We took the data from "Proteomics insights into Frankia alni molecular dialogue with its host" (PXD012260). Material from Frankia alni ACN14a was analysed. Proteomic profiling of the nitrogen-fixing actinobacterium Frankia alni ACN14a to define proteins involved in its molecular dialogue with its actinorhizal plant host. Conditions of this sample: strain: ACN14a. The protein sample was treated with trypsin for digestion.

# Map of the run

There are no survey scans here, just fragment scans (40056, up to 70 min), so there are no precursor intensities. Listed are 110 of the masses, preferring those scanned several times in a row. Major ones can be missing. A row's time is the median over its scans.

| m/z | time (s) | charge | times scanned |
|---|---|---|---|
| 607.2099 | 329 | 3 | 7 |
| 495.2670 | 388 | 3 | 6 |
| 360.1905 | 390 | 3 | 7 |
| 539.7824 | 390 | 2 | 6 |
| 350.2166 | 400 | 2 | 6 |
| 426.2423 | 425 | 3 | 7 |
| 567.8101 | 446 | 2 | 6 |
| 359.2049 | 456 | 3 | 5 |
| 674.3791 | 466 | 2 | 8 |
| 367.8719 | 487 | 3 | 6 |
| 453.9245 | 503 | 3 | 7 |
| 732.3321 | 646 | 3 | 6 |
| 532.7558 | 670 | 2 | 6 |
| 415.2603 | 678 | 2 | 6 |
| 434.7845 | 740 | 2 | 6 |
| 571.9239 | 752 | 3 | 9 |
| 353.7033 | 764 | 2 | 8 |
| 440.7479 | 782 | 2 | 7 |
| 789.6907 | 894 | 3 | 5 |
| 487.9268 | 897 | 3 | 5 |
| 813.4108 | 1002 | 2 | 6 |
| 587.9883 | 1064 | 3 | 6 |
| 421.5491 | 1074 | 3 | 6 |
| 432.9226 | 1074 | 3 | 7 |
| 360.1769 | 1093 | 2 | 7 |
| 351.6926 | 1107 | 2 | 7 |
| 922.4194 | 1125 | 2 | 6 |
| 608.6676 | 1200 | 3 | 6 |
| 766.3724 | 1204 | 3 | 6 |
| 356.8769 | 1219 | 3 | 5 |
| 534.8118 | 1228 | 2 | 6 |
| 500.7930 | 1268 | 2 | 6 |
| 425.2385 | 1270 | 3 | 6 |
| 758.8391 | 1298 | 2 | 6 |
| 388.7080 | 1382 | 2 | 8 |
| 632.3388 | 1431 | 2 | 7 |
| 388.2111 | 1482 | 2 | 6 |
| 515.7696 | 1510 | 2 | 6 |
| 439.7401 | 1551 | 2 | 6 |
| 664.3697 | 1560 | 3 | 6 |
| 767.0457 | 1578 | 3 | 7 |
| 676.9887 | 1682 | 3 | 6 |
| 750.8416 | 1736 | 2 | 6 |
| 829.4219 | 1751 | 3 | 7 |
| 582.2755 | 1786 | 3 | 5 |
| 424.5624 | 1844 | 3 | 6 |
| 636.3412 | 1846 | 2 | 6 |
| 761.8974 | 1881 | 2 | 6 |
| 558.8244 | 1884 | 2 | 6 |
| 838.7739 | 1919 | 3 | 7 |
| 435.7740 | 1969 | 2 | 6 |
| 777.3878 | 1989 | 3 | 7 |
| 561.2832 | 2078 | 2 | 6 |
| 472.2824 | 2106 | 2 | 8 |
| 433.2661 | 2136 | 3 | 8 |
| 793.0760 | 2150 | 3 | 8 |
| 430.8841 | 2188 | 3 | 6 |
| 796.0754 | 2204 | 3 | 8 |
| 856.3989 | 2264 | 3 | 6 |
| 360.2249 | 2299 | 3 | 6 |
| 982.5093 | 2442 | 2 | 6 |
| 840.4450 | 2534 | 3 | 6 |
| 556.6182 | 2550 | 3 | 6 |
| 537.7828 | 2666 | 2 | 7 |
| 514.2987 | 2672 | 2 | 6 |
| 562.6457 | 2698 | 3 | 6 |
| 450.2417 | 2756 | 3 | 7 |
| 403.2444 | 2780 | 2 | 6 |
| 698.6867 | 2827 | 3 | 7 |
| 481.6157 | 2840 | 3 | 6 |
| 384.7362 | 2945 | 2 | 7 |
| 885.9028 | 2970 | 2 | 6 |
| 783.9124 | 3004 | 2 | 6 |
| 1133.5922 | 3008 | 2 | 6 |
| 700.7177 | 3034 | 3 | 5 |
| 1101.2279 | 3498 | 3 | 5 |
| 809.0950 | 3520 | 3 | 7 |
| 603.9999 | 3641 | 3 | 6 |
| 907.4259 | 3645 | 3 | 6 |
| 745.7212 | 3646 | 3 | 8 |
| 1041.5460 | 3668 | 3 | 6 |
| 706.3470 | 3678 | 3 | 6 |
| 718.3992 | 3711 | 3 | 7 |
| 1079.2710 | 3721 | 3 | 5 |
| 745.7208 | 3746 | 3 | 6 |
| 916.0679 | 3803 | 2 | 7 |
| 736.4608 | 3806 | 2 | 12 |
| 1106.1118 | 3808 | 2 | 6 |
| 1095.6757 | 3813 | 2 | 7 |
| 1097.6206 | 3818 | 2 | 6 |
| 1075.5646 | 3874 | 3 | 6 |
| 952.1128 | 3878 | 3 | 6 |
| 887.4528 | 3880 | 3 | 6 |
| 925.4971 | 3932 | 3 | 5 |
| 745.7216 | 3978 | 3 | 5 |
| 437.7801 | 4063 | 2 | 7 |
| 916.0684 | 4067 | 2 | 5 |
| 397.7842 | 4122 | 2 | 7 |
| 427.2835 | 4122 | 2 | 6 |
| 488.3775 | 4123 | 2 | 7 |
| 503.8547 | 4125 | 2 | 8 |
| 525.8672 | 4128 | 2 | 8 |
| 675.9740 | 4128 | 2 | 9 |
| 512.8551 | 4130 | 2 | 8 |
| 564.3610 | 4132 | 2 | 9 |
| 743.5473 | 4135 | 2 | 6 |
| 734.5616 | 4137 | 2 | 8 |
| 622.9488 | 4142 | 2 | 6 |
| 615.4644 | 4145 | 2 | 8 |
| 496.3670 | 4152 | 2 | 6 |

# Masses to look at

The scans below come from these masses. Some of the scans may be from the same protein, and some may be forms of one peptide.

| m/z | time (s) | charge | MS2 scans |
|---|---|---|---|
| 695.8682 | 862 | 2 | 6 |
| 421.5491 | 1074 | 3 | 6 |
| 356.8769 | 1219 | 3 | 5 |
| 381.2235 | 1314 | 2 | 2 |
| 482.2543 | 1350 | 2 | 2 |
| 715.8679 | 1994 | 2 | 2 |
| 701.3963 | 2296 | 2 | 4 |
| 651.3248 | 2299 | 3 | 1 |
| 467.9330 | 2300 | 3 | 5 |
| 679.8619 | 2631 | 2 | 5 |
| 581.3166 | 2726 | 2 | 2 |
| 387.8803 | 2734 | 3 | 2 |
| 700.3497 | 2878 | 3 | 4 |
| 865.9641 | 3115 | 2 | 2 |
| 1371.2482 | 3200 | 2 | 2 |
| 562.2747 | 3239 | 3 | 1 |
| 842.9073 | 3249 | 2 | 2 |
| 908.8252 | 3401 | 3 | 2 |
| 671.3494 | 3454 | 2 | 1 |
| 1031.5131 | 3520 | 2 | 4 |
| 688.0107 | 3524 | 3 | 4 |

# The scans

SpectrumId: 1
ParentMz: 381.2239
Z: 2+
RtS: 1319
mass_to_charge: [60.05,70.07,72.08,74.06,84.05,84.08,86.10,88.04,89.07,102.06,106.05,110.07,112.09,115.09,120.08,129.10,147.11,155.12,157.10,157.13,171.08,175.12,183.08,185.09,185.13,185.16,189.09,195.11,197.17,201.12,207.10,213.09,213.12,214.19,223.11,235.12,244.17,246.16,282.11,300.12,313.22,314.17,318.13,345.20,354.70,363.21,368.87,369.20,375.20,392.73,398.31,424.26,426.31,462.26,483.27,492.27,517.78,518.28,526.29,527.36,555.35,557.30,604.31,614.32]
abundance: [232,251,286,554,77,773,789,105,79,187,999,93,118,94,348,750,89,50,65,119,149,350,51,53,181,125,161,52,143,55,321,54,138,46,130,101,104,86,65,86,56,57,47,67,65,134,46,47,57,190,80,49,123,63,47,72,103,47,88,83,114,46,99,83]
Assigned peaks: 106.05 is y1 | 207.10 is y2 | 313.22 is b3 | 426.31 is b4 | 555.35 is b5 | 88.04 is y1-H2O | 189.09 is y2-H2O | 318.13 is y3-H2O | 214.19 is a2 | 398.31 is a4 | 527.36 is a5 | 60.05 is S immonium | 74.06 is T immonium | 84.05 is E-H2O immonium | 84.08 is K-NH3 immonium | 86.10 is L/I immonium | 102.06 is E immonium
Peptide matches: {"KIAIETS": "90%"}

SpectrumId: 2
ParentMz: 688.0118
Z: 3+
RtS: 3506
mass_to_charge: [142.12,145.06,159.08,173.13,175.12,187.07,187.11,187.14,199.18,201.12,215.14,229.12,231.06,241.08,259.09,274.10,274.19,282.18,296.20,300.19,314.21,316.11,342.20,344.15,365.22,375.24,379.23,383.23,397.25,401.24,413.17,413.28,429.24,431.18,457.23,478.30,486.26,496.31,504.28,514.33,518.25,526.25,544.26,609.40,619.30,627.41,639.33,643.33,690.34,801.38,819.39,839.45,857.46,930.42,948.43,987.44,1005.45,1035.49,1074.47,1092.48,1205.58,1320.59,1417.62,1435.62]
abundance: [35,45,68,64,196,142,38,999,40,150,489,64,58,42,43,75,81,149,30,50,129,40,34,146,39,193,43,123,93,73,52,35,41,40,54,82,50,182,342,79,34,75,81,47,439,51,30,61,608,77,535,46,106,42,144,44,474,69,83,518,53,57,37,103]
Assigned peaks: 175.12 is y1 | 274.19 is y2 | 375.24 is y3 | 504.28 is y4 | 619.30 is y5 | 690.34 is y6 | 819.39 is y7 | 948.43 is y8 | 1005.45 is y9 | 1092.48 is y10 | 1205.58 is y11 | 1320.59 is y12 | 1435.62 is y13 | 215.14 is b2 | 314.21 is b3 | 401.24 is b4 | 514.33 is b5 | 627.41 is b6 | 857.46 is b8 | 486.26 is y4-H2O | 801.38 is y7-H2O | 930.42 is y8-H2O | 987.44 is y9-H2O | 1074.47 is y10-H2O | 1417.62 is y13-H2O | 296.20 is b3-H2O | 383.23 is b4-H2O | 496.31 is b5-H2O | 609.40 is b6-H2O | 839.45 is b8-H2O | 187.14 is a2 | 145.06 is int(SG) | 159.08 is int(GE-CO) | 173.13 is int(SL-CO) | 187.07 is int(GE) | 187.11 is int(VS) | 201.12 is int(SL) | 229.12 is int(ID) | 231.06 is int(DD) | 241.08 is int(EE-H2O) | 259.09 is int(EE) | 274.10 is int(SGE) | 282.18 is int(IVS-H2O) | 300.19 is int(IVS) | 316.11 is int(GEE) | 342.20 is int(LID) | 344.15 is int(IDD) | 413.28 is int(IVSL) | 429.24 is int(SLID) | 431.18 is int(DDLS) | 457.23 is int(LIDD)
Peptide matches: {"TIVSLIDDLSGEEADETVR": "99%"}

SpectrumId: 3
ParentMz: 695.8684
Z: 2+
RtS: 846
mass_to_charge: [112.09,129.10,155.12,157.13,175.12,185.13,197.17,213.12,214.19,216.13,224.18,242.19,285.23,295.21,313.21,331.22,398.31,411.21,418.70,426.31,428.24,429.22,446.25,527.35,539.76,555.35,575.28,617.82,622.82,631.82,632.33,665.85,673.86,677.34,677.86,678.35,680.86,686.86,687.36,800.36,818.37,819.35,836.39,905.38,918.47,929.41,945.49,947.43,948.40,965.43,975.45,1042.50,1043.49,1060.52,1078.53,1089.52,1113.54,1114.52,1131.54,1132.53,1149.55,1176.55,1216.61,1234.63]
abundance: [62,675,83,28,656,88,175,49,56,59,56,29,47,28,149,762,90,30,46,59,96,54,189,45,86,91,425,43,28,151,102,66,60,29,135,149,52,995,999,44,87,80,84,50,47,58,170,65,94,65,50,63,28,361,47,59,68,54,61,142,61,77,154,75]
Relative to scan 1, the neutral mass is about 629.29 Da heavier. Recurring here: that scan's b4 and b5. Shifted by that mass: that scan's y2 to 836.39 (y7 here).
Assigned peaks: 175.12 is y1 | 331.22 is y2 | 446.25 is y3 | 836.39 is y7 | 418.70 is y7^2+ | 965.43 is y8 | 539.76 is y9^2+ | 1149.55 is y10 | 575.28 is y10^2+ | 631.82 is y11^2+ | 242.19 is b2 | 426.31 is b4 | 555.35 is b5 | 945.49 is b9 | 1060.52 is b10 | 1216.61 is b11 | 313.21 is y2-H2O | 428.24 is y3-H2O | 429.22 is y3-NH3 | 818.37 is y7-H2O | 819.35 is y7-NH3 | 947.43 is y8-H2O | 948.40 is y8-NH3 | 1131.54 is y10-H2O | 1132.53 is y10-NH3 | 622.82 is y11-H2O^2+ | 224.18 is b2-H2O | 295.21 is b3-H2O | 1042.50 is b10-H2O | 1043.49 is b10-NH3 | 214.19 is a2 | 285.23 is a3 | 398.31 is a4 | 527.35 is a5 | 686.86 is precursor-H2O^2+ | 687.36 is precursor-NH3^2+ | 157.13 is int(IA-CO) | 185.13 is int(IA) | 112.09 is R-NH3 immonium
Peptide matches: {"KIAIETSSDDRR": "99%"}

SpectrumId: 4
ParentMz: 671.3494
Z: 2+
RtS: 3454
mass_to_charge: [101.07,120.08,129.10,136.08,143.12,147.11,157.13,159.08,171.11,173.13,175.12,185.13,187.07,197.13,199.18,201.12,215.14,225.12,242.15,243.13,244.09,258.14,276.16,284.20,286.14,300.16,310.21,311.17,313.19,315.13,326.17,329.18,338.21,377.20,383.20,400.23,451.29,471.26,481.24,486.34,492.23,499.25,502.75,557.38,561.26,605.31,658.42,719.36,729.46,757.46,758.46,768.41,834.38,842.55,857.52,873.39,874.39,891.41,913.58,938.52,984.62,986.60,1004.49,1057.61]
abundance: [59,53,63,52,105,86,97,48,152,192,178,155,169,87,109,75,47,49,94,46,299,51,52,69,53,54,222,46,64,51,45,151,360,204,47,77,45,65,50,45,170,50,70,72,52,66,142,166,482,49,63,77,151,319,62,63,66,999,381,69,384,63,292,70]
Assigned peaks: 147.11 is y1 | 276.16 is y2 | 377.20 is y3 | 492.23 is y4 | 605.31 is y5 | 719.36 is y6 | 834.38 is y7 | 891.41 is y8 | 1004.49 is y9 | 502.75 is y9^2+ | 225.12 is b2 | 338.21 is b3 | 451.29 is b4 | 129.10 is y1-H2O | 258.14 is y2-H2O | 873.39 is y8-H2O | 197.13 is a2 | 310.21 is a3 | 284.20 is int(ILG) | 286.14 is int(LGD) | 101.07 is Q immonium | 874.39 is y8-H2O isotope
Peptide matches: {"[Gln->pyro-Glu]-QLILGDNLDTEK": "99%"}

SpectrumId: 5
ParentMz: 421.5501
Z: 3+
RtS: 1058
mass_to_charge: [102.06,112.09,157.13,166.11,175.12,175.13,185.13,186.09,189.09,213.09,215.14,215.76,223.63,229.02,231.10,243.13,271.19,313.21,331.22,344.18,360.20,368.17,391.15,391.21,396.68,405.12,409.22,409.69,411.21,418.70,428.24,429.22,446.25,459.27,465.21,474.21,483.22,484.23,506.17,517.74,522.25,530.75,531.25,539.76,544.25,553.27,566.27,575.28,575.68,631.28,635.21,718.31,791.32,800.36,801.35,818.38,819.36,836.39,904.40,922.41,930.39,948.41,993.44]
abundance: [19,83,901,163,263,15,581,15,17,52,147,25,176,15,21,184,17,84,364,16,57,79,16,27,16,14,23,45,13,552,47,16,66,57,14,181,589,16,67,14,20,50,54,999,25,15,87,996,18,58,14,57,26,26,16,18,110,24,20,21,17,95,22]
Against scan 3, the neutral mass is about 128.09 Da lighter. Recurring here: that scan's y1, y2, y3, y7, y7^2+, y9^2+ and y10^2+.
Assigned peaks: 175.12 is y1 | 331.22 is y2 | 166.11 is y2^2+ | 446.25 is y3 | 223.63 is y3^2+ | 368.17 is y6^2+ | 836.39 is y7 | 418.70 is y7^2+ | 483.22 is y8^2+ | 539.76 is y9^2+ | 575.28 is y10^2+ | 185.13 is b2 | 313.21 is y2-H2O | 428.24 is y3-H2O | 429.22 is y3-NH3 | 544.25 is y4-NH3 | 631.28 is y5-NH3 | 718.31 is y6-NH3 | 818.38 is y7-H2O | 819.36 is y7-NH3 | 409.69 is y7-H2O^2+ | 948.41 is y8-NH3 | 474.21 is y8-H2O^2+ | 530.75 is y9-H2O^2+ | 566.27 is y10-H2O^2+ | 157.13 is a2 | 189.09 is int(TS) | 213.09 is int(ET-H2O) | 215.14 is int(IE-CO) | 231.10 is int(ET) | 243.13 is int(IE) | 344.18 is int(IET) | 405.12 is int(SSDD) | 102.06 is E immonium | 112.09 is R-NH3 immonium | 531.25 is y9-H2O^2+ isotope
Peptide matches: {"IAIETSSDDRR": "99%"}

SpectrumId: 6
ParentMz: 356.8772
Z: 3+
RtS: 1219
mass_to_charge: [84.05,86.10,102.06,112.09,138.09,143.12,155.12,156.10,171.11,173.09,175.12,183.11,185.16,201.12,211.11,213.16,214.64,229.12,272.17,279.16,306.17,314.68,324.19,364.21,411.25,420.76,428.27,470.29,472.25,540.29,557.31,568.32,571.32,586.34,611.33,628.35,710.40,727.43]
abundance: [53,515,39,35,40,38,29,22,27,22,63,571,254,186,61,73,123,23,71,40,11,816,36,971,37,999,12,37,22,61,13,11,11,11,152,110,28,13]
Assigned peaks: 175.12 is y1 | 272.17 is y2 | 428.27 is y3 | 214.64 is y3^2+ | 557.31 is y4 | 279.16 is y4^2+ | 628.35 is y5 | 314.68 is y5^2+ | 727.43 is y6 | 364.21 is y6^2+ | 420.76 is y7^2+ | 470.29 is y8^2+ | 229.12 is b2 | 411.25 is y3-NH3 | 540.29 is y4-NH3 | 611.33 is y5-NH3 | 306.17 is y5-NH3^2+ | 710.40 is y6-NH3 | 211.11 is b2-H2O | 324.19 is b3-H2O | 102.06 is a1 | 201.12 is a2 | 143.12 is int(VA-CO) | 171.11 is int(VA) | 185.16 is int(VL-CO) | 213.16 is int(VL) | 84.05 is E-H2O immonium | 86.10 is L/I immonium | 112.09 is R-NH3 immonium
Peptide matches: {"EVLVAERPR": "99%"}

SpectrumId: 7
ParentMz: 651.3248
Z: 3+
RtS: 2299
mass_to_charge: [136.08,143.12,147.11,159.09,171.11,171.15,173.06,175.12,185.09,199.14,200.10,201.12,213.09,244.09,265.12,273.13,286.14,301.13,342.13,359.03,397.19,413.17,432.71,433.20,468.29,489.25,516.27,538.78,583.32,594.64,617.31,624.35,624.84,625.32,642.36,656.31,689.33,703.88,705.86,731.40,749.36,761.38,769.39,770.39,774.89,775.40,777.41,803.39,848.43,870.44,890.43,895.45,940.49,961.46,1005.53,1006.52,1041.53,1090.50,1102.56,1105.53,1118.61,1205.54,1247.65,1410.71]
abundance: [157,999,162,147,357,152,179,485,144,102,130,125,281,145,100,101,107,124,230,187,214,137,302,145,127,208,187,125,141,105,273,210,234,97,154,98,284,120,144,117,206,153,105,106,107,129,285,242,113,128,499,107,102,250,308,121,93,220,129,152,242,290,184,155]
Assigned peaks: 147.11 is y1 | 777.41 is y7 | 1005.53 is y9 | 1118.61 is y10 | 1247.65 is y11 | 1410.71 is y12 | 705.86 is y12^2+ | 171.11 is b2 | 286.14 is b3 | 761.38 is y13-NH3^2+ | 143.12 is a2 | 244.09 is int(DGA) | 136.08 is Y immonium
Peptide matches: {"GLDGAQYEIDLSEKNATK": "90%"}

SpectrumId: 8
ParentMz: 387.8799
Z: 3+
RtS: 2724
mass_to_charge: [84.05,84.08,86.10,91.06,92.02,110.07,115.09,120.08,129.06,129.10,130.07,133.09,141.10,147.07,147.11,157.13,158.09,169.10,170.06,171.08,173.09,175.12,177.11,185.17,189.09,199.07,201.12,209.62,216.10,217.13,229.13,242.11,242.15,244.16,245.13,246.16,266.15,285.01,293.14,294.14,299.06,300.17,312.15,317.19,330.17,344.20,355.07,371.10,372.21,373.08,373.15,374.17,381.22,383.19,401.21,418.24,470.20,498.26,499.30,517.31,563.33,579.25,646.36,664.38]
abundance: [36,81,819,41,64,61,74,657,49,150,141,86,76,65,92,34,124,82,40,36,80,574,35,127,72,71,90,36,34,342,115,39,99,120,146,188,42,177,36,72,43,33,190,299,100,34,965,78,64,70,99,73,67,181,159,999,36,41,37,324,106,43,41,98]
Assigned peaks: 175.12 is y1 | 246.16 is y2 | 317.19 is y3 | 418.24 is y4 | 209.62 is y4^2+ | 517.31 is y5 | 664.38 is y6 | 381.22 is y7^2+ | 330.17 is b3 | 401.21 is b4 | 498.26 is b5 | 158.09 is y1-NH3 | 229.13 is y2-NH3 | 300.17 is y3-NH3 | 499.30 is y5-H2O | 646.36 is y6-H2O | 372.21 is y7-H2O^2+ | 199.07 is b2-H2O | 312.15 is b3-H2O | 383.19 is b4-H2O | 189.09 is a2 | 141.10 is int(AP-CO) | 169.10 is int(AP) | 173.09 is int(TA) | 201.12 is int(SL) | 217.13 is int(PF-CO) | 245.13 is int(PF) | 344.20 is int(PFV) | 84.05 is E-H2O immonium | 86.10 is L/I immonium | 120.08 is F immonium
Peptide matches: {"ESLAPFVTAAR": "99%"}

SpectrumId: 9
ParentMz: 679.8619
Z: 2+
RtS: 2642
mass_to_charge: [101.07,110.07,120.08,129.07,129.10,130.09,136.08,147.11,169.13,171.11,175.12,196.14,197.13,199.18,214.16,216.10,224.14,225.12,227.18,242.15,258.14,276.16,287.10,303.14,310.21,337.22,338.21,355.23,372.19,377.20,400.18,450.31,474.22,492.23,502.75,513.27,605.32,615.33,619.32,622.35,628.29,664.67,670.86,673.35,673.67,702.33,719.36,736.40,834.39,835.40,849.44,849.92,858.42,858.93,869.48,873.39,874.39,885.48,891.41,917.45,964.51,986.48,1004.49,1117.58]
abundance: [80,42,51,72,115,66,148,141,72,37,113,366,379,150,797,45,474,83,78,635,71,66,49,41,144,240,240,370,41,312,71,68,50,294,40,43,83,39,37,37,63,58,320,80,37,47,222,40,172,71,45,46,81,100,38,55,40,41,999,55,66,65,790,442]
Against scan 4, the neutral mass is about 17.03 Da heavier. Recurring here: that scan's y3, y4, y5, y6, y7, y8, y9 and y9^2+. Moved by the same mass: that scan's b2 to 242.15, b3 to 355.23.
Assigned peaks: 147.11 is y1 | 276.16 is y2 | 377.20 is y3 | 492.23 is y4 | 605.32 is y5 | 719.36 is y6 | 834.39 is y7 | 891.41 is y8 | 1004.49 is y9 | 502.75 is y9^2+ | 1117.58 is y10 | 242.15 is b2 | 355.23 is b3 | 129.10 is y1-H2O | 130.09 is y1-NH3 | 258.14 is y2-H2O | 474.22 is y4-H2O | 702.33 is y6-NH3 | 873.39 is y8-H2O | 874.39 is y8-NH3 | 986.48 is y9-H2O | 224.14 is b2-H2O | 225.12 is b2-NH3 | 337.22 is b3-H2O | 338.21 is b3-NH3 | 450.31 is b4-H2O | 622.35 is b6-H2O | 736.40 is b7-H2O | 964.51 is b9-H2O | 101.07 is a1 | 214.16 is a2 | 670.86 is precursor-H2O^2+ | 171.11 is int(LG) | 199.18 is int(LI-CO) | 227.18 is int(LI) | 287.10 is int(GDN) | 400.18 is int(LGDN)
Peptide matches: {"QLILGDNLDTEK": "99%"}

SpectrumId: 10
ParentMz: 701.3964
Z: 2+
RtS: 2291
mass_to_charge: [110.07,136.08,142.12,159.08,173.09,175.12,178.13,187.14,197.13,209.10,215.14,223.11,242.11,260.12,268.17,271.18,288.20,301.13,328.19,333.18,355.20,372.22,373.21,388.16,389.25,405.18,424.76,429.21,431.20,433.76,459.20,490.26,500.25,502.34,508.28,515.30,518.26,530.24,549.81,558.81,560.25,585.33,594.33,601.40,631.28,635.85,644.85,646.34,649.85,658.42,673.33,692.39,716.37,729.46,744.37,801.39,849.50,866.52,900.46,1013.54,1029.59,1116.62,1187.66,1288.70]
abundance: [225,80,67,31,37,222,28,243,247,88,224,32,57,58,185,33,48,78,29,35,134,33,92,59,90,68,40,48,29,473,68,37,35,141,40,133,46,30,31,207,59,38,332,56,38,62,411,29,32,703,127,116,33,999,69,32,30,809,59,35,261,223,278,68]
Assigned peaks: 175.12 is y1 | 288.20 is y2 | 389.25 is y3 | 502.34 is y4 | 601.40 is y5 | 658.42 is y6 | 729.46 is y7 | 866.52 is y8 | 433.76 is y8^2+ | 1029.59 is y9 | 515.30 is y9^2+ | 1116.62 is y10 | 558.81 is y10^2+ | 1187.66 is y11 | 594.33 is y11^2+ | 1288.70 is y12 | 644.85 is y12^2+ | 215.14 is b2 | 373.21 is b4 | 673.33 is b6 | 744.37 is b7 | 801.39 is b8 | 900.46 is b9 | 1013.54 is b10 | 271.18 is y2-NH3 | 372.22 is y3-NH3 | 849.50 is y8-NH3 | 424.76 is y8-H2O^2+ | 549.81 is y10-H2O^2+ | 585.33 is y11-H2O^2+ | 635.85 is y12-H2O^2+ | 197.13 is b2-H2O | 268.17 is b3-H2O | 355.20 is b4-H2O | 518.26 is b5-H2O | 187.14 is a2 | 716.37 is a7 | 692.39 is precursor-H2O^2+ | 159.08 is int(AS) | 173.09 is int(TA) | 209.10 is int(HA) | 242.11 is int(TAS-H2O) | 260.12 is int(TAS) | 301.13 is int(YH) | 388.16 is int(SYH) | 459.20 is int(ASYH) | 110.07 is H immonium | 136.08 is Y immonium
Peptide matches: {"ITASYHAGVLTLR": "99%"}

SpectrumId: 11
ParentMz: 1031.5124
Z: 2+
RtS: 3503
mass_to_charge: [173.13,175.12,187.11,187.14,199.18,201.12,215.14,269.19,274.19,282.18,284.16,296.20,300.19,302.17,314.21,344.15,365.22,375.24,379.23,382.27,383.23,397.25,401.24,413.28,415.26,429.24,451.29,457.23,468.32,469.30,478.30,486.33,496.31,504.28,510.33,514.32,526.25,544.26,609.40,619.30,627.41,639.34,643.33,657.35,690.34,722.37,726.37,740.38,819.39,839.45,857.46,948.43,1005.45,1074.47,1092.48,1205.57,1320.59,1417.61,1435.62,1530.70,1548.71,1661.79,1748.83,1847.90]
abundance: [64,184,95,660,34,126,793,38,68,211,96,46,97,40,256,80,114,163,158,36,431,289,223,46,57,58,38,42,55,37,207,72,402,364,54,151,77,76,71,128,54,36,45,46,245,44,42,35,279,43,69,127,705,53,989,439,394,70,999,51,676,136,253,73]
The same neutral mass as scan 2, at another charge and at about the same time. Recurring here: scan 2's y6, y7, y8, y9, y10, y11, y12 and y13.
Assigned peaks: 175.12 is y1 | 274.19 is y2 | 375.24 is y3 | 504.28 is y4 | 619.30 is y5 | 690.34 is y6 | 819.39 is y7 | 948.43 is y8 | 1005.45 is y9 | 1092.48 is y10 | 1205.57 is y11 | 1320.59 is y12 | 1435.62 is y13 | 1548.71 is y14 | 1661.79 is y15 | 1748.83 is y16 | 1847.90 is y17 | 215.14 is b2 | 314.21 is b3 | 401.24 is b4 | 514.32 is b5 | 627.41 is b6 | 857.46 is b8 | 1074.47 is y10-H2O | 1417.61 is y13-H2O | 1530.70 is y14-H2O | 296.20 is b3-H2O | 383.23 is b4-H2O | 496.31 is b5-H2O | 609.40 is b6-H2O | 839.45 is b8-H2O | 187.14 is a2 | 486.33 is a5 | 173.13 is int(SL-CO) | 187.11 is int(VS) | 201.12 is int(SL) | 282.18 is int(IVS-H2O) | 300.19 is int(IVS) | 344.15 is int(IDD) | 413.28 is int(IVSL) | 429.24 is int(SLID) | 457.23 is int(LIDD)
Peptide matches: {"TIVSLIDDLSGEEADETVR": "99%"}

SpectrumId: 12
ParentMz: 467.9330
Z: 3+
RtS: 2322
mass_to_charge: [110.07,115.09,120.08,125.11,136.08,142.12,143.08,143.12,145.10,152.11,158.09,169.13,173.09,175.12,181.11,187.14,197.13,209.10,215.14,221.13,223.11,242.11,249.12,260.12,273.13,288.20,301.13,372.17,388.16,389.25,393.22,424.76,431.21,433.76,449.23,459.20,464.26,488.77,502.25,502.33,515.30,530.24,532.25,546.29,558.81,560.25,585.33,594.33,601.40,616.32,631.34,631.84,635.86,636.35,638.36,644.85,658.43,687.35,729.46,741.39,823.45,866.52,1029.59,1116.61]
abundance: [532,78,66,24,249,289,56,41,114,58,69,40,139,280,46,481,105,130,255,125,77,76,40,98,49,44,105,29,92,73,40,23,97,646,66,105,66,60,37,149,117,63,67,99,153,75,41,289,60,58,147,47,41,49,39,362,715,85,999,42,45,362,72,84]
The same neutral mass as scan 10, in a different charge state. The peaks in common include scan 10's y8, y8^2+, y9, y9^2+, y10, y10^2+, y11^2+ and y12^2+.
Assigned peaks: 175.12 is y1 | 288.20 is y2 | 389.25 is y3 | 502.33 is y4 | 601.40 is y5 | 658.43 is y6 | 729.46 is y7 | 866.52 is y8 | 433.76 is y8^2+ | 1029.59 is y9 | 515.30 is y9^2+ | 1116.61 is y10 | 558.81 is y10^2+ | 594.33 is y11^2+ | 644.85 is y12^2+ | 215.14 is b2 | 158.09 is y1-NH3 | 424.76 is y8-H2O^2+ | 585.33 is y11-H2O^2+ | 197.13 is b2-H2O | 187.14 is a2 | 145.10 is int(TA-CO) | 173.09 is int(TA) | 181.11 is int(HA-CO) | 209.10 is int(HA) | 242.11 is int(TAS-H2O) | 260.12 is int(TAS) | 273.13 is int(YH-CO) | 301.13 is int(YH) | 388.16 is int(SYH) | 459.20 is int(ASYH) | 110.07 is H immonium | 136.08 is Y immonium
Peptide matches: {"ITASYHAGVLTLR": "99%"}
Apparently also in the isolation window: RPEIAAANIAAFR (3+, m/z 467.27): 393.22 is y3 | 464.26 is y4 | 638.36 is b6 | 823.45 is b8

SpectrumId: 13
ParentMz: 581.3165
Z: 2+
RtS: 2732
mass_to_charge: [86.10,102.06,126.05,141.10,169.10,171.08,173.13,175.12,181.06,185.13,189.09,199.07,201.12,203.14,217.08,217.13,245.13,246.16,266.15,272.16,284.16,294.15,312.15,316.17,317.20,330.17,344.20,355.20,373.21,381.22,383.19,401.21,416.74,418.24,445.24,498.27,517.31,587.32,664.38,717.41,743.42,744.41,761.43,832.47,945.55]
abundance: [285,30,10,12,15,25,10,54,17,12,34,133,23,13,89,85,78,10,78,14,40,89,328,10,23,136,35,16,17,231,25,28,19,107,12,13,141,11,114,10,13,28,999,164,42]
Same neutral mass as scan 8, at another charge and at about the same time. Shared peaks include scan 8's b4, y1, y2, y3, y4, y5, y6 and y7^2+.
Assigned peaks: 175.12 is y1 | 246.16 is y2 | 317.20 is y3 | 418.24 is y4 | 517.31 is y5 | 664.38 is y6 | 761.43 is y7 | 381.22 is y7^2+ | 832.47 is y8 | 416.74 is y8^2+ | 945.55 is y9 | 217.08 is b2 | 330.17 is b3 | 401.21 is b4 | 743.42 is y7-H2O | 744.41 is y7-NH3 | 199.07 is b2-H2O | 312.15 is b3-H2O | 383.19 is b4-H2O | 102.06 is a1 | 189.09 is a2 | 373.21 is a4 | 141.10 is int(AP-CO) | 169.10 is int(AP) | 173.13 is int(SL-CO) | 185.13 is int(LA) | 201.12 is int(SL) | 217.13 is int(PF-CO) | 245.13 is int(PF) | 272.16 is int(SLA) | 316.17 is int(APF) | 344.20 is int(PFV) | 445.24 is int(PFVT) | 587.32 is int(PFVTAA) | 86.10 is L/I immonium
Peptide matches: {"ESLAPFVTAAR": "99%"}

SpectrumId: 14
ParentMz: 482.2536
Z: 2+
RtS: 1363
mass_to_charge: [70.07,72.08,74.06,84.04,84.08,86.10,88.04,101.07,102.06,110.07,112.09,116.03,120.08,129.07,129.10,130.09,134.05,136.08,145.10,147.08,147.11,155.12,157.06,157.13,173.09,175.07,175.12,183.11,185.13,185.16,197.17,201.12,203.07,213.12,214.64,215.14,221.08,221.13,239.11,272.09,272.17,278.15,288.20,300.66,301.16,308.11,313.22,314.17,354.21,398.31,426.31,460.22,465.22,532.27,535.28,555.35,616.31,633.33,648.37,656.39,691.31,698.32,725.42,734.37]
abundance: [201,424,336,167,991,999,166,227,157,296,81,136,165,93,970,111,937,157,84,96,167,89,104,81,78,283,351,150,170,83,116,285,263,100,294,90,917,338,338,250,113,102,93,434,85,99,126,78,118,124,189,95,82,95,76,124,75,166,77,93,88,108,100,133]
Against scan 1, the neutral mass is about 202.06 Da heavier. Recurring here: that scan's b3, b4 and b5. Shifted by that mass: scan 1's y1 to 308.11 (y3 here).
Assigned peaks: 134.05 is y1 | 221.08 is y2 | 308.11 is y3 | 313.22 is b3 | 426.31 is b4 | 555.35 is b5 | 656.39 is b6 | 116.03 is y1-H2O | 203.07 is y2-H2O | 725.42 is b7-H2O | 398.31 is a4 | 74.06 is T immonium | 84.04 is E-H2O immonium | 84.08 is K-NH3 immonium | 86.10 is L/I immonium | 88.04 is D immonium | 102.06 is E immonium
Peptide matches: {"KIAIETSSD": "99%"}

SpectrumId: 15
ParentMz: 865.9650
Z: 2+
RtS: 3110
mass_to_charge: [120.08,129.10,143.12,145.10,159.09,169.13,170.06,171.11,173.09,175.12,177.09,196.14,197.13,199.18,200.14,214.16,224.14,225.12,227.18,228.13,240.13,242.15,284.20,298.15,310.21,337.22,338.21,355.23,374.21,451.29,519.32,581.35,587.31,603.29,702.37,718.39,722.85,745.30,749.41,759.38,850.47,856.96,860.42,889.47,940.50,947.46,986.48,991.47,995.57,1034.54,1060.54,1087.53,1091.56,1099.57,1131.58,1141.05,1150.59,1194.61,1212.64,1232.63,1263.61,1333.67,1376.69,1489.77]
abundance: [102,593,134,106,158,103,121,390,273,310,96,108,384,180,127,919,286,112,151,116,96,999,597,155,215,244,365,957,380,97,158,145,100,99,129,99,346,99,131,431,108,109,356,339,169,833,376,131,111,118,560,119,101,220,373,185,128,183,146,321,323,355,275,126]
Against scan 9, the neutral mass is about 372.21 Da heavier. The peaks in common include that scan's b2 and b3. Moved by the same mass: scan 9's y1 to 519.32 (y5 here), y3 to 749.41 (y7 here), y6 to 1091.56 (y10 here), y8 to 1263.61 (y12 here), y9 to 1376.69 (y13 here).
Assigned peaks: 177.09 is y2 | 519.32 is y5 | 749.41 is y7 | 1091.56 is y10 | 1263.61 is y12 | 1376.69 is y13 | 1489.77 is y14 | 242.15 is b2 | 355.23 is b3 | 224.14 is b2-H2O | 225.12 is b2-NH3 | 337.22 is b3-H2O | 338.21 is b3-NH3 | 451.29 is b4-NH3 | 850.47 is b8-NH3 | 1194.61 is b11-H2O | 718.39 is b13-H2O^2+ | 214.16 is a2 | 856.96 is precursor-H2O^2+ | 284.20 is int(ILG)
Peptide matches: {"QLILGDNLDTEKITAS": "90%"}

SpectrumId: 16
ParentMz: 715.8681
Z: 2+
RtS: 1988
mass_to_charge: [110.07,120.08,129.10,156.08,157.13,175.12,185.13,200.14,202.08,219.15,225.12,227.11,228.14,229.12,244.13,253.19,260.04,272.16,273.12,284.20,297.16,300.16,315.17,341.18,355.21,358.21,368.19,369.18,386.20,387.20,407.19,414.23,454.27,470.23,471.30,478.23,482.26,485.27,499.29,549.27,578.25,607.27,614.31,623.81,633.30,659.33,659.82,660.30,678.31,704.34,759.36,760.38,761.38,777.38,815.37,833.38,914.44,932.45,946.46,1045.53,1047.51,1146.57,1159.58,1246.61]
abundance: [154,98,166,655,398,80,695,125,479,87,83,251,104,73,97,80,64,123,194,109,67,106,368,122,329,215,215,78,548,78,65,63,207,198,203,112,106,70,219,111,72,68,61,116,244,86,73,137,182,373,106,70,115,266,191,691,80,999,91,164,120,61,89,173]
Assigned peaks: 156.08 is y1 | 227.11 is y2 | 355.21 is y3 | 470.23 is y4 | 633.30 is y5 | 704.34 is y6 | 833.38 is y7 | 932.45 is y8 | 1045.53 is y9 | 1159.58 is y10 | 1246.61 is y11 | 623.81 is y11^2+ | 659.33 is y12^2+ | 185.13 is b2 | 272.16 is b3 | 386.20 is b4 | 499.29 is b5 | 815.37 is y7-H2O | 914.44 is y8-H2O | 368.19 is b4-H2O | 369.18 is b4-NH3 | 482.26 is b5-NH3 | 157.13 is a2 | 358.21 is a4 | 471.30 is a5 | 200.14 is int(KA) | 202.08 is int(SN) | 228.14 is int(NI) | 229.12 is int(VE) | 244.13 is int(DK) | 273.12 is int(ASN) | 297.16 is int(SNI-H2O) | 300.16 is int(VEA) | 315.17 is int(SNI) | 407.19 is int(YDK) | 414.23 is int(SNIV) | 478.23 is int(AYDK) | 110.07 is H immonium
Peptide matches: {"IASNIVEAYDKAH": "99%"}

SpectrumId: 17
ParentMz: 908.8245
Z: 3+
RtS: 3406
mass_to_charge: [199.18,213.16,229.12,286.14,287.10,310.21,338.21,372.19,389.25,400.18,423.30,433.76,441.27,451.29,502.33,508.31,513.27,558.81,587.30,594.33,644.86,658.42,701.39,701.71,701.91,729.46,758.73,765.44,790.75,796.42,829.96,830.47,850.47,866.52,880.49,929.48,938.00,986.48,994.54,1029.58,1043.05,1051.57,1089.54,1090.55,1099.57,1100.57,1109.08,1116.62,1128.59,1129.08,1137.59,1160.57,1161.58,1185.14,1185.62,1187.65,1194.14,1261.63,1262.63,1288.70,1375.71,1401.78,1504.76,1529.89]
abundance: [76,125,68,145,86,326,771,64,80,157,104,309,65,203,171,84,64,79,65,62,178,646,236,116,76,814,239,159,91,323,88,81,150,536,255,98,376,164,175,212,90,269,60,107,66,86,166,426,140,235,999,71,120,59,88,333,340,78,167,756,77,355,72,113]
Against scan 4, this peptide measures about 1382.77 Da heavier. Recurring here: that scan's b3 and b4. Shifted by that mass, divided by the ion's charge: that scan's y1 to 1529.89 (y14 here), y9^2+ to 1194.14 (y22^2+ here).
Assigned peaks: 389.25 is y3 | 502.33 is y4 | 658.42 is y6 | 729.46 is y7 | 866.52 is y8 | 433.76 is y8^2+ | 1029.58 is y9 | 1116.62 is y10 | 558.81 is y10^2+ | 1187.65 is y11 | 594.33 is y11^2+ | 1288.70 is y12 | 644.86 is y12^2+ | 1401.78 is y13 | 701.39 is y13^2+ | 1529.89 is y14 | 765.44 is y14^2+ | 829.96 is y15^2+ | 880.49 is y16^2+ | 938.00 is y17^2+ | 994.54 is y18^2+ | 1051.57 is y19^2+ | 1109.08 is y20^2+ | 1137.59 is y21^2+ | 1194.14 is y22^2+ | 796.42 is y22^3+ | 338.21 is b3 | 451.29 is b4 | 508.31 is b5 | 850.47 is b8 | 929.48 is y17-NH3^2+ | 1043.05 is y19-NH3^2+ | 1100.57 is y20-NH3^2+ | 1128.59 is y21-H2O^2+ | 1129.08 is y21-NH3^2+ | 1185.62 is y22-NH3^2+ | 310.21 is a3 | 423.30 is a4 | 213.16 is int(VL) | 229.12 is int(LD) | 286.14 is int(LGD) | 287.10 is int(GDN) | 400.18 is int(LGDN)
Peptide matches: {"[Gln->pyro-Glu]-QLILGDNLDTEKITASYHAGVLTLR": "99%"}

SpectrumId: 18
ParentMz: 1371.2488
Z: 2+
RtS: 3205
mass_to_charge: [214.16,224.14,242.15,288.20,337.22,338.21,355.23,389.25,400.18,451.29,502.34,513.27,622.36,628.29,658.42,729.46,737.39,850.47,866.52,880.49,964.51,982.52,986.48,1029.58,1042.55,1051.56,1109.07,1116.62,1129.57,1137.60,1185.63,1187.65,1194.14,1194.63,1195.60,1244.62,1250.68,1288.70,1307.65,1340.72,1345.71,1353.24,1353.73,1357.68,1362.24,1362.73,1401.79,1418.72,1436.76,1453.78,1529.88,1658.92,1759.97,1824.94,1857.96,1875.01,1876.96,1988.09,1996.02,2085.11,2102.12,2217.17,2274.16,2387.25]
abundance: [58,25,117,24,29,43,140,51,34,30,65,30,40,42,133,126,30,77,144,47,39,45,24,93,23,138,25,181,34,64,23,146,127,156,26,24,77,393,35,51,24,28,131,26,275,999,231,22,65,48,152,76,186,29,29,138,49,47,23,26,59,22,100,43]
Against scan 17, the neutral mass is about 17.03 Da heavier. The peaks in common include that scan's y12, y13, y14, y16^2+, y19^2+, y20^2+, y21^2+ and y22^2+. Moved by the same mass: that scan's b3 to 355.23.
Assigned peaks: 288.20 is y2 | 389.25 is y3 | 502.34 is y4 | 658.42 is y6 | 729.46 is y7 | 866.52 is y8 | 1029.58 is y9 | 1116.62 is y10 | 1187.65 is y11 | 1288.70 is y12 | 1401.79 is y13 | 1529.88 is y14 | 1658.92 is y15 | 1759.97 is y16 | 880.49 is y16^2+ | 1875.01 is y17 | 1988.09 is y18 | 2102.12 is y19 | 1051.56 is y19^2+ | 2217.17 is y20 | 1109.07 is y20^2+ | 2274.16 is y21 | 1137.60 is y21^2+ | 2387.25 is y22 | 1194.14 is y22^2+ | 1250.68 is y23^2+ | 242.15 is b2 | 355.23 is b3 | 982.52 is b9 | 1340.72 is b12 | 1453.78 is b13 | 1042.55 is b19^2+ | 2085.11 is y19-NH3 | 1185.63 is y22-NH3^2+ | 224.14 is b2-H2O | 337.22 is b3-H2O | 338.21 is b3-NH3 | 451.29 is b4-NH3 | 622.36 is b6-H2O | 737.39 is b7-NH3 | 850.47 is b8-NH3 | 964.51 is b9-H2O | 1195.60 is b11-NH3 | 1436.76 is b13-NH3 | 1857.96 is b17-H2O | 1996.02 is b18-NH3 | 214.16 is a2 | 1362.24 is precursor-H2O^2+ | 1362.73 is precursor-NH3^2+ | 400.18 is int(LGDN)
Peptide matches: {"QLILGDNLDTEKITASYHAGVLTLR": "99%"}

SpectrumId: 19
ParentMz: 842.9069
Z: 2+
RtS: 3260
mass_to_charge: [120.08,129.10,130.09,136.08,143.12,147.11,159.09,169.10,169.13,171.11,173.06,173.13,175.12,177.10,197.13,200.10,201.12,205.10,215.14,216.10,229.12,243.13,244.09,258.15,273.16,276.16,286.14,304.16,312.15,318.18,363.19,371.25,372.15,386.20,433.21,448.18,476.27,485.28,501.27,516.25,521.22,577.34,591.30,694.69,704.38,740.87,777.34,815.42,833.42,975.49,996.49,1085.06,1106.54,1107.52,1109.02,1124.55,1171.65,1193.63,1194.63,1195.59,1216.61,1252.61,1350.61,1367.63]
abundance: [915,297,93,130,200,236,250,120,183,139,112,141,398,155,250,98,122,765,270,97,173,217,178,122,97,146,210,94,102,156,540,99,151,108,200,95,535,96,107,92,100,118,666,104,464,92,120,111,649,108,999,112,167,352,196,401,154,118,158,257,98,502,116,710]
Assigned peaks: 147.11 is y1 | 276.16 is y2 | 363.19 is y3 | 476.27 is y4 | 591.30 is y5 | 704.38 is y6 | 833.42 is y7 | 996.49 is y8 | 1124.55 is y9 | 1195.59 is y10 | 1252.61 is y11 | 1367.63 is y12 | 740.87 is y13^2+ | 205.10 is b2 | 318.18 is b3 | 433.21 is b4 | 129.10 is y1-H2O | 130.09 is y1-NH3 | 258.15 is y2-H2O | 815.42 is y7-H2O | 1106.54 is y9-H2O | 1107.52 is y9-NH3 | 1350.61 is y12-NH3 | 177.10 is a2 | 143.12 is int(GL-CO) | 171.11 is int(GL) | 173.06 is int(DG) | 173.13 is int(LS-CO) | 200.10 is int(AQ) | 201.12 is int(LS) | 215.14 is int(EI-CO) | 229.12 is int(LD) | 243.13 is int(EI) | 244.09 is int(DGA) | 286.14 is int(GLD) | 372.15 is int(DGAQ) | 521.22 is int(YEID) | 120.08 is F immonium | 136.08 is Y immonium
Peptide matches: {"FGLDGAQYEIDLSEK": "99%"}

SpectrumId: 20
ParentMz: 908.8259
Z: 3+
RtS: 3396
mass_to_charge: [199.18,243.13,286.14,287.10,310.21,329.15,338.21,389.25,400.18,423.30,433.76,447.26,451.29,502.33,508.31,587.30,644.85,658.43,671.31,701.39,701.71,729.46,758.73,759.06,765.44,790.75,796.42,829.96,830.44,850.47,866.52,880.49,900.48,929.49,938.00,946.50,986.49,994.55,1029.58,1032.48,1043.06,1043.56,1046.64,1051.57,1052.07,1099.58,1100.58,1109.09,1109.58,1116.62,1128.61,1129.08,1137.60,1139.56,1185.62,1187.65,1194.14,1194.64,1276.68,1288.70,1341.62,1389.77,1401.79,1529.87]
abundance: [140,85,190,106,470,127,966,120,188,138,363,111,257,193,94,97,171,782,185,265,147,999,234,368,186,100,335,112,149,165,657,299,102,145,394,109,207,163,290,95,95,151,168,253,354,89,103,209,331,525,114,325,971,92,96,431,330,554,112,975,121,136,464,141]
Same precursor as scan 17 and at about the same time. The peaks in common include scan 17's y15^2+, y16^2+, y17^2+, y18^2+, y19^2+, y20^2+, y21^2+ and y22^3+.
Assigned peaks: 389.25 is y3 | 502.33 is y4 | 658.43 is y6 | 729.46 is y7 | 866.52 is y8 | 433.76 is y8^2+ | 1029.58 is y9 | 1116.62 is y10 | 1187.65 is y11 | 1288.70 is y12 | 644.85 is y12^2+ | 1401.79 is y13 | 701.39 is y13^2+ | 1529.87 is y14 | 765.44 is y14^2+ | 829.96 is y15^2+ | 880.49 is y16^2+ | 938.00 is y17^2+ | 994.55 is y18^2+ | 1051.57 is y19^2+ | 1109.09 is y20^2+ | 1137.60 is y21^2+ | 796.42 is y22^3+ | 338.21 is b3 | 451.29 is b4 | 508.31 is b5 | 850.47 is b8 | 1099.58 is y10-NH3 | 929.49 is y17-NH3^2+ | 1043.06 is y19-NH3^2+ | 1100.58 is y20-NH3^2+ | 1129.08 is y21-NH3^2+ | 1185.62 is y22-NH3^2+ | 310.21 is a3 | 423.30 is a4 | 286.14 is int(LGD) | 287.10 is int(GDN) | 400.18 is int(LGDN) | 1043.56 is y19-NH3^2+ isotope | 1052.07 is y19^2+ isotope
Peptide matches: {"[Gln->pyro-Glu]-QLILGDNLDTEKITASYHAGVLTLR": "99%"}
Apparently also in the isolation window: QEAVLDDPYILIVNSK (2+, m/z 908.99): 329.15 is b3 | 447.26 is y4 | 1276.68 is y11 | 1389.77 is y12

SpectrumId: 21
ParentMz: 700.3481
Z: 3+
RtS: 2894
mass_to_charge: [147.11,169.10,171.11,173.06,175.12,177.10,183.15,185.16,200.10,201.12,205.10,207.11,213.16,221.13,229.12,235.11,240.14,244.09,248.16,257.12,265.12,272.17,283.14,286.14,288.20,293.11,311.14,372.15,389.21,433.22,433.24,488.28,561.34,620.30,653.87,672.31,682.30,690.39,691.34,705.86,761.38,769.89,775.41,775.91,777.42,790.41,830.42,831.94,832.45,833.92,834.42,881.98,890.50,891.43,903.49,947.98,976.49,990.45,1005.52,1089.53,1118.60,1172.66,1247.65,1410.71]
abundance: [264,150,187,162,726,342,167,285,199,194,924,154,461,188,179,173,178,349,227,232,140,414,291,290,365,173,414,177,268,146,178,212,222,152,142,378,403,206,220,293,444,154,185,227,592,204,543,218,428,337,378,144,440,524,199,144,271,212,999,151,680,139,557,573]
Against scan 7, this peptide measures about 147.07 Da heavier. Shared peaks include scan 7's y1, y7, y9, y10, y11, y12 and y12^2+.
Assigned peaks: 147.11 is y1 | 248.16 is y2 | 433.24 is y4 | 561.34 is y5 | 690.39 is y6 | 777.42 is y7 | 389.21 is y7^2+ | 890.50 is y8 | 1005.52 is y9 | 1118.60 is y10 | 1247.65 is y11 | 1410.71 is y12 | 705.86 is y12^2+ | 769.89 is y13^2+ | 833.92 is y15^2+ | 891.43 is y16^2+ | 947.98 is y17^2+ | 976.49 is y18^2+ | 205.10 is b2 | 761.38 is y13-NH3^2+ | 177.10 is a2 | 171.11 is int(GL) | 173.06 is int(DG) | 200.10 is int(AQ) | 201.12 is int(LS) | 229.12 is int(LD) | 244.09 is int(DGA) | 257.12 is int(GAQ) | 265.12 is int(YE-CO) | 286.14 is int(GLD) | 293.11 is int(YE) | 372.15 is int(DGAQ)
Peptide matches: {"FGLDGAQYEIDLSEKNATK": "99%"}

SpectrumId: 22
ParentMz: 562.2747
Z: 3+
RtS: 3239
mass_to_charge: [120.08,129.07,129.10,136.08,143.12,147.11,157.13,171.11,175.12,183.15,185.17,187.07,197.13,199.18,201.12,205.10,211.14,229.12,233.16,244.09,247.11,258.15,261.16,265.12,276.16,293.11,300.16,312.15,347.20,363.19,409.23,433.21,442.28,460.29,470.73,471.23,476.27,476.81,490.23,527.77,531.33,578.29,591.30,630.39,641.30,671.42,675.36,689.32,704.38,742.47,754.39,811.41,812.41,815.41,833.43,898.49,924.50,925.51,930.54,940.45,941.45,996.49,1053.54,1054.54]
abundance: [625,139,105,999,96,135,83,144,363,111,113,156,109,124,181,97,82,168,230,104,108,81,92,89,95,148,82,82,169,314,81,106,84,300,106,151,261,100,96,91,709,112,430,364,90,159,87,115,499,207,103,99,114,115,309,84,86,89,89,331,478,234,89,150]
Same neutral mass as scan 19, in a different charge state and at about the same time. Shared peaks include scan 19's b4, y1, y3, y4, y5, y6, y7 and y8.
Assigned peaks: 147.11 is y1 | 363.19 is y3 | 476.27 is y4 | 591.30 is y5 | 704.38 is y6 | 833.43 is y7 | 996.49 is y8 | 205.10 is b2 | 433.21 is b4 | 490.23 is b5 | 689.32 is b7 | 129.10 is y1-H2O | 258.15 is y2-H2O | 815.41 is y7-H2O | 244.09 is int(DGA) | 120.08 is F immonium | 136.08 is Y immonium
Peptide matches: {"FGLDGAQYEIDLSEK": "99%"}

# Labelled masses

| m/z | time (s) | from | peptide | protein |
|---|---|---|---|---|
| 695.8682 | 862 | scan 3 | KIAIETSSDDRR | Hsp18 |
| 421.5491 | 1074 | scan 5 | IAIETSSDDRR | Hsp18 |
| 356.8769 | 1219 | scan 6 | EVLVAERPR | Hsp18 |
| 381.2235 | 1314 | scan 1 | KIAIETS | Hsp18 |
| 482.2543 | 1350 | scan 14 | KIAIETSSD | Hsp18 |
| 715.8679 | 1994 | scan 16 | IASNIVEAYDKAH | Lysyl tRNA synthetase-like protein (Q0RDZ4) |
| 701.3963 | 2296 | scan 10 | ITASYHAGVLTLR | Hsp18 |
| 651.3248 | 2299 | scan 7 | GLDGAQYEIDLSEKNATK | Lysyl tRNA synthetase-like protein (Q0RDZ4) |
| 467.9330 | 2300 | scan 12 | ITASYHAGVLTLR | Hsp18 |
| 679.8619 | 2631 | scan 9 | QLILGDNLDTEK | Hsp18 |
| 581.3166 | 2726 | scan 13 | ESLAPFVTAAR | Lysyl tRNA synthetase-like protein (Q0RDZ4) |
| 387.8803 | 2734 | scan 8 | ESLAPFVTAAR | Lysyl tRNA synthetase-like protein (Q0RDZ4) |
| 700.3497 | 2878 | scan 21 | FGLDGAQYEIDLSEKNATK | Lysyl tRNA synthetase-like protein (Q0RDZ4) |
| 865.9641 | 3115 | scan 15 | QLILGDNLDTEKITAS | Hsp18 |
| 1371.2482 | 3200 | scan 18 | QLILGDNLDTEKITASYHAGVLTLR | Hsp18 |
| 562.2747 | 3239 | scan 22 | FGLDGAQYEIDLSEK | Lysyl tRNA synthetase-like protein (Q0RDZ4) |
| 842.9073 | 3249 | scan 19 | FGLDGAQYEIDLSEK | Lysyl tRNA synthetase-like protein (Q0RDZ4) |
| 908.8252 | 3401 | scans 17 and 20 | [Gln->pyro-Glu]-QLILGDNLDTEKITASYHAGVLTLR | Hsp18 |
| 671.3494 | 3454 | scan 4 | [Gln->pyro-Glu]-QLILGDNLDTEK | Hsp18 |
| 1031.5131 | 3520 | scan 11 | TIVSLIDDLSGEEADETVR | Lysyl tRNA synthetase-like protein (Q0RDZ4) |
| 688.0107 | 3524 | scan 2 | TIVSLIDDLSGEEADETVR | Lysyl tRNA synthetase-like protein (Q0RDZ4) |

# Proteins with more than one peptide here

- Scans 1, 3, 4, 5, 6, 9, 10, 12, 14, 15, 17, 18 and 20: 9 peptides of Molecular chaperone Hsp18 (Small heat shock protein) (Hsp18, Q0RIJ5). These scans cover residues 79-87, 93-117 and 128-139 of its 143 residues.
- Scans 2, 7, 8, 11, 13, 16, 19, 21 and 22: 6 peptides of Lysyl tRNA synthetase-like protein (FRAAL5690, Q0RDZ4). These scans cover residues 5-42, 45-55 and 101-113 of its 113 residues.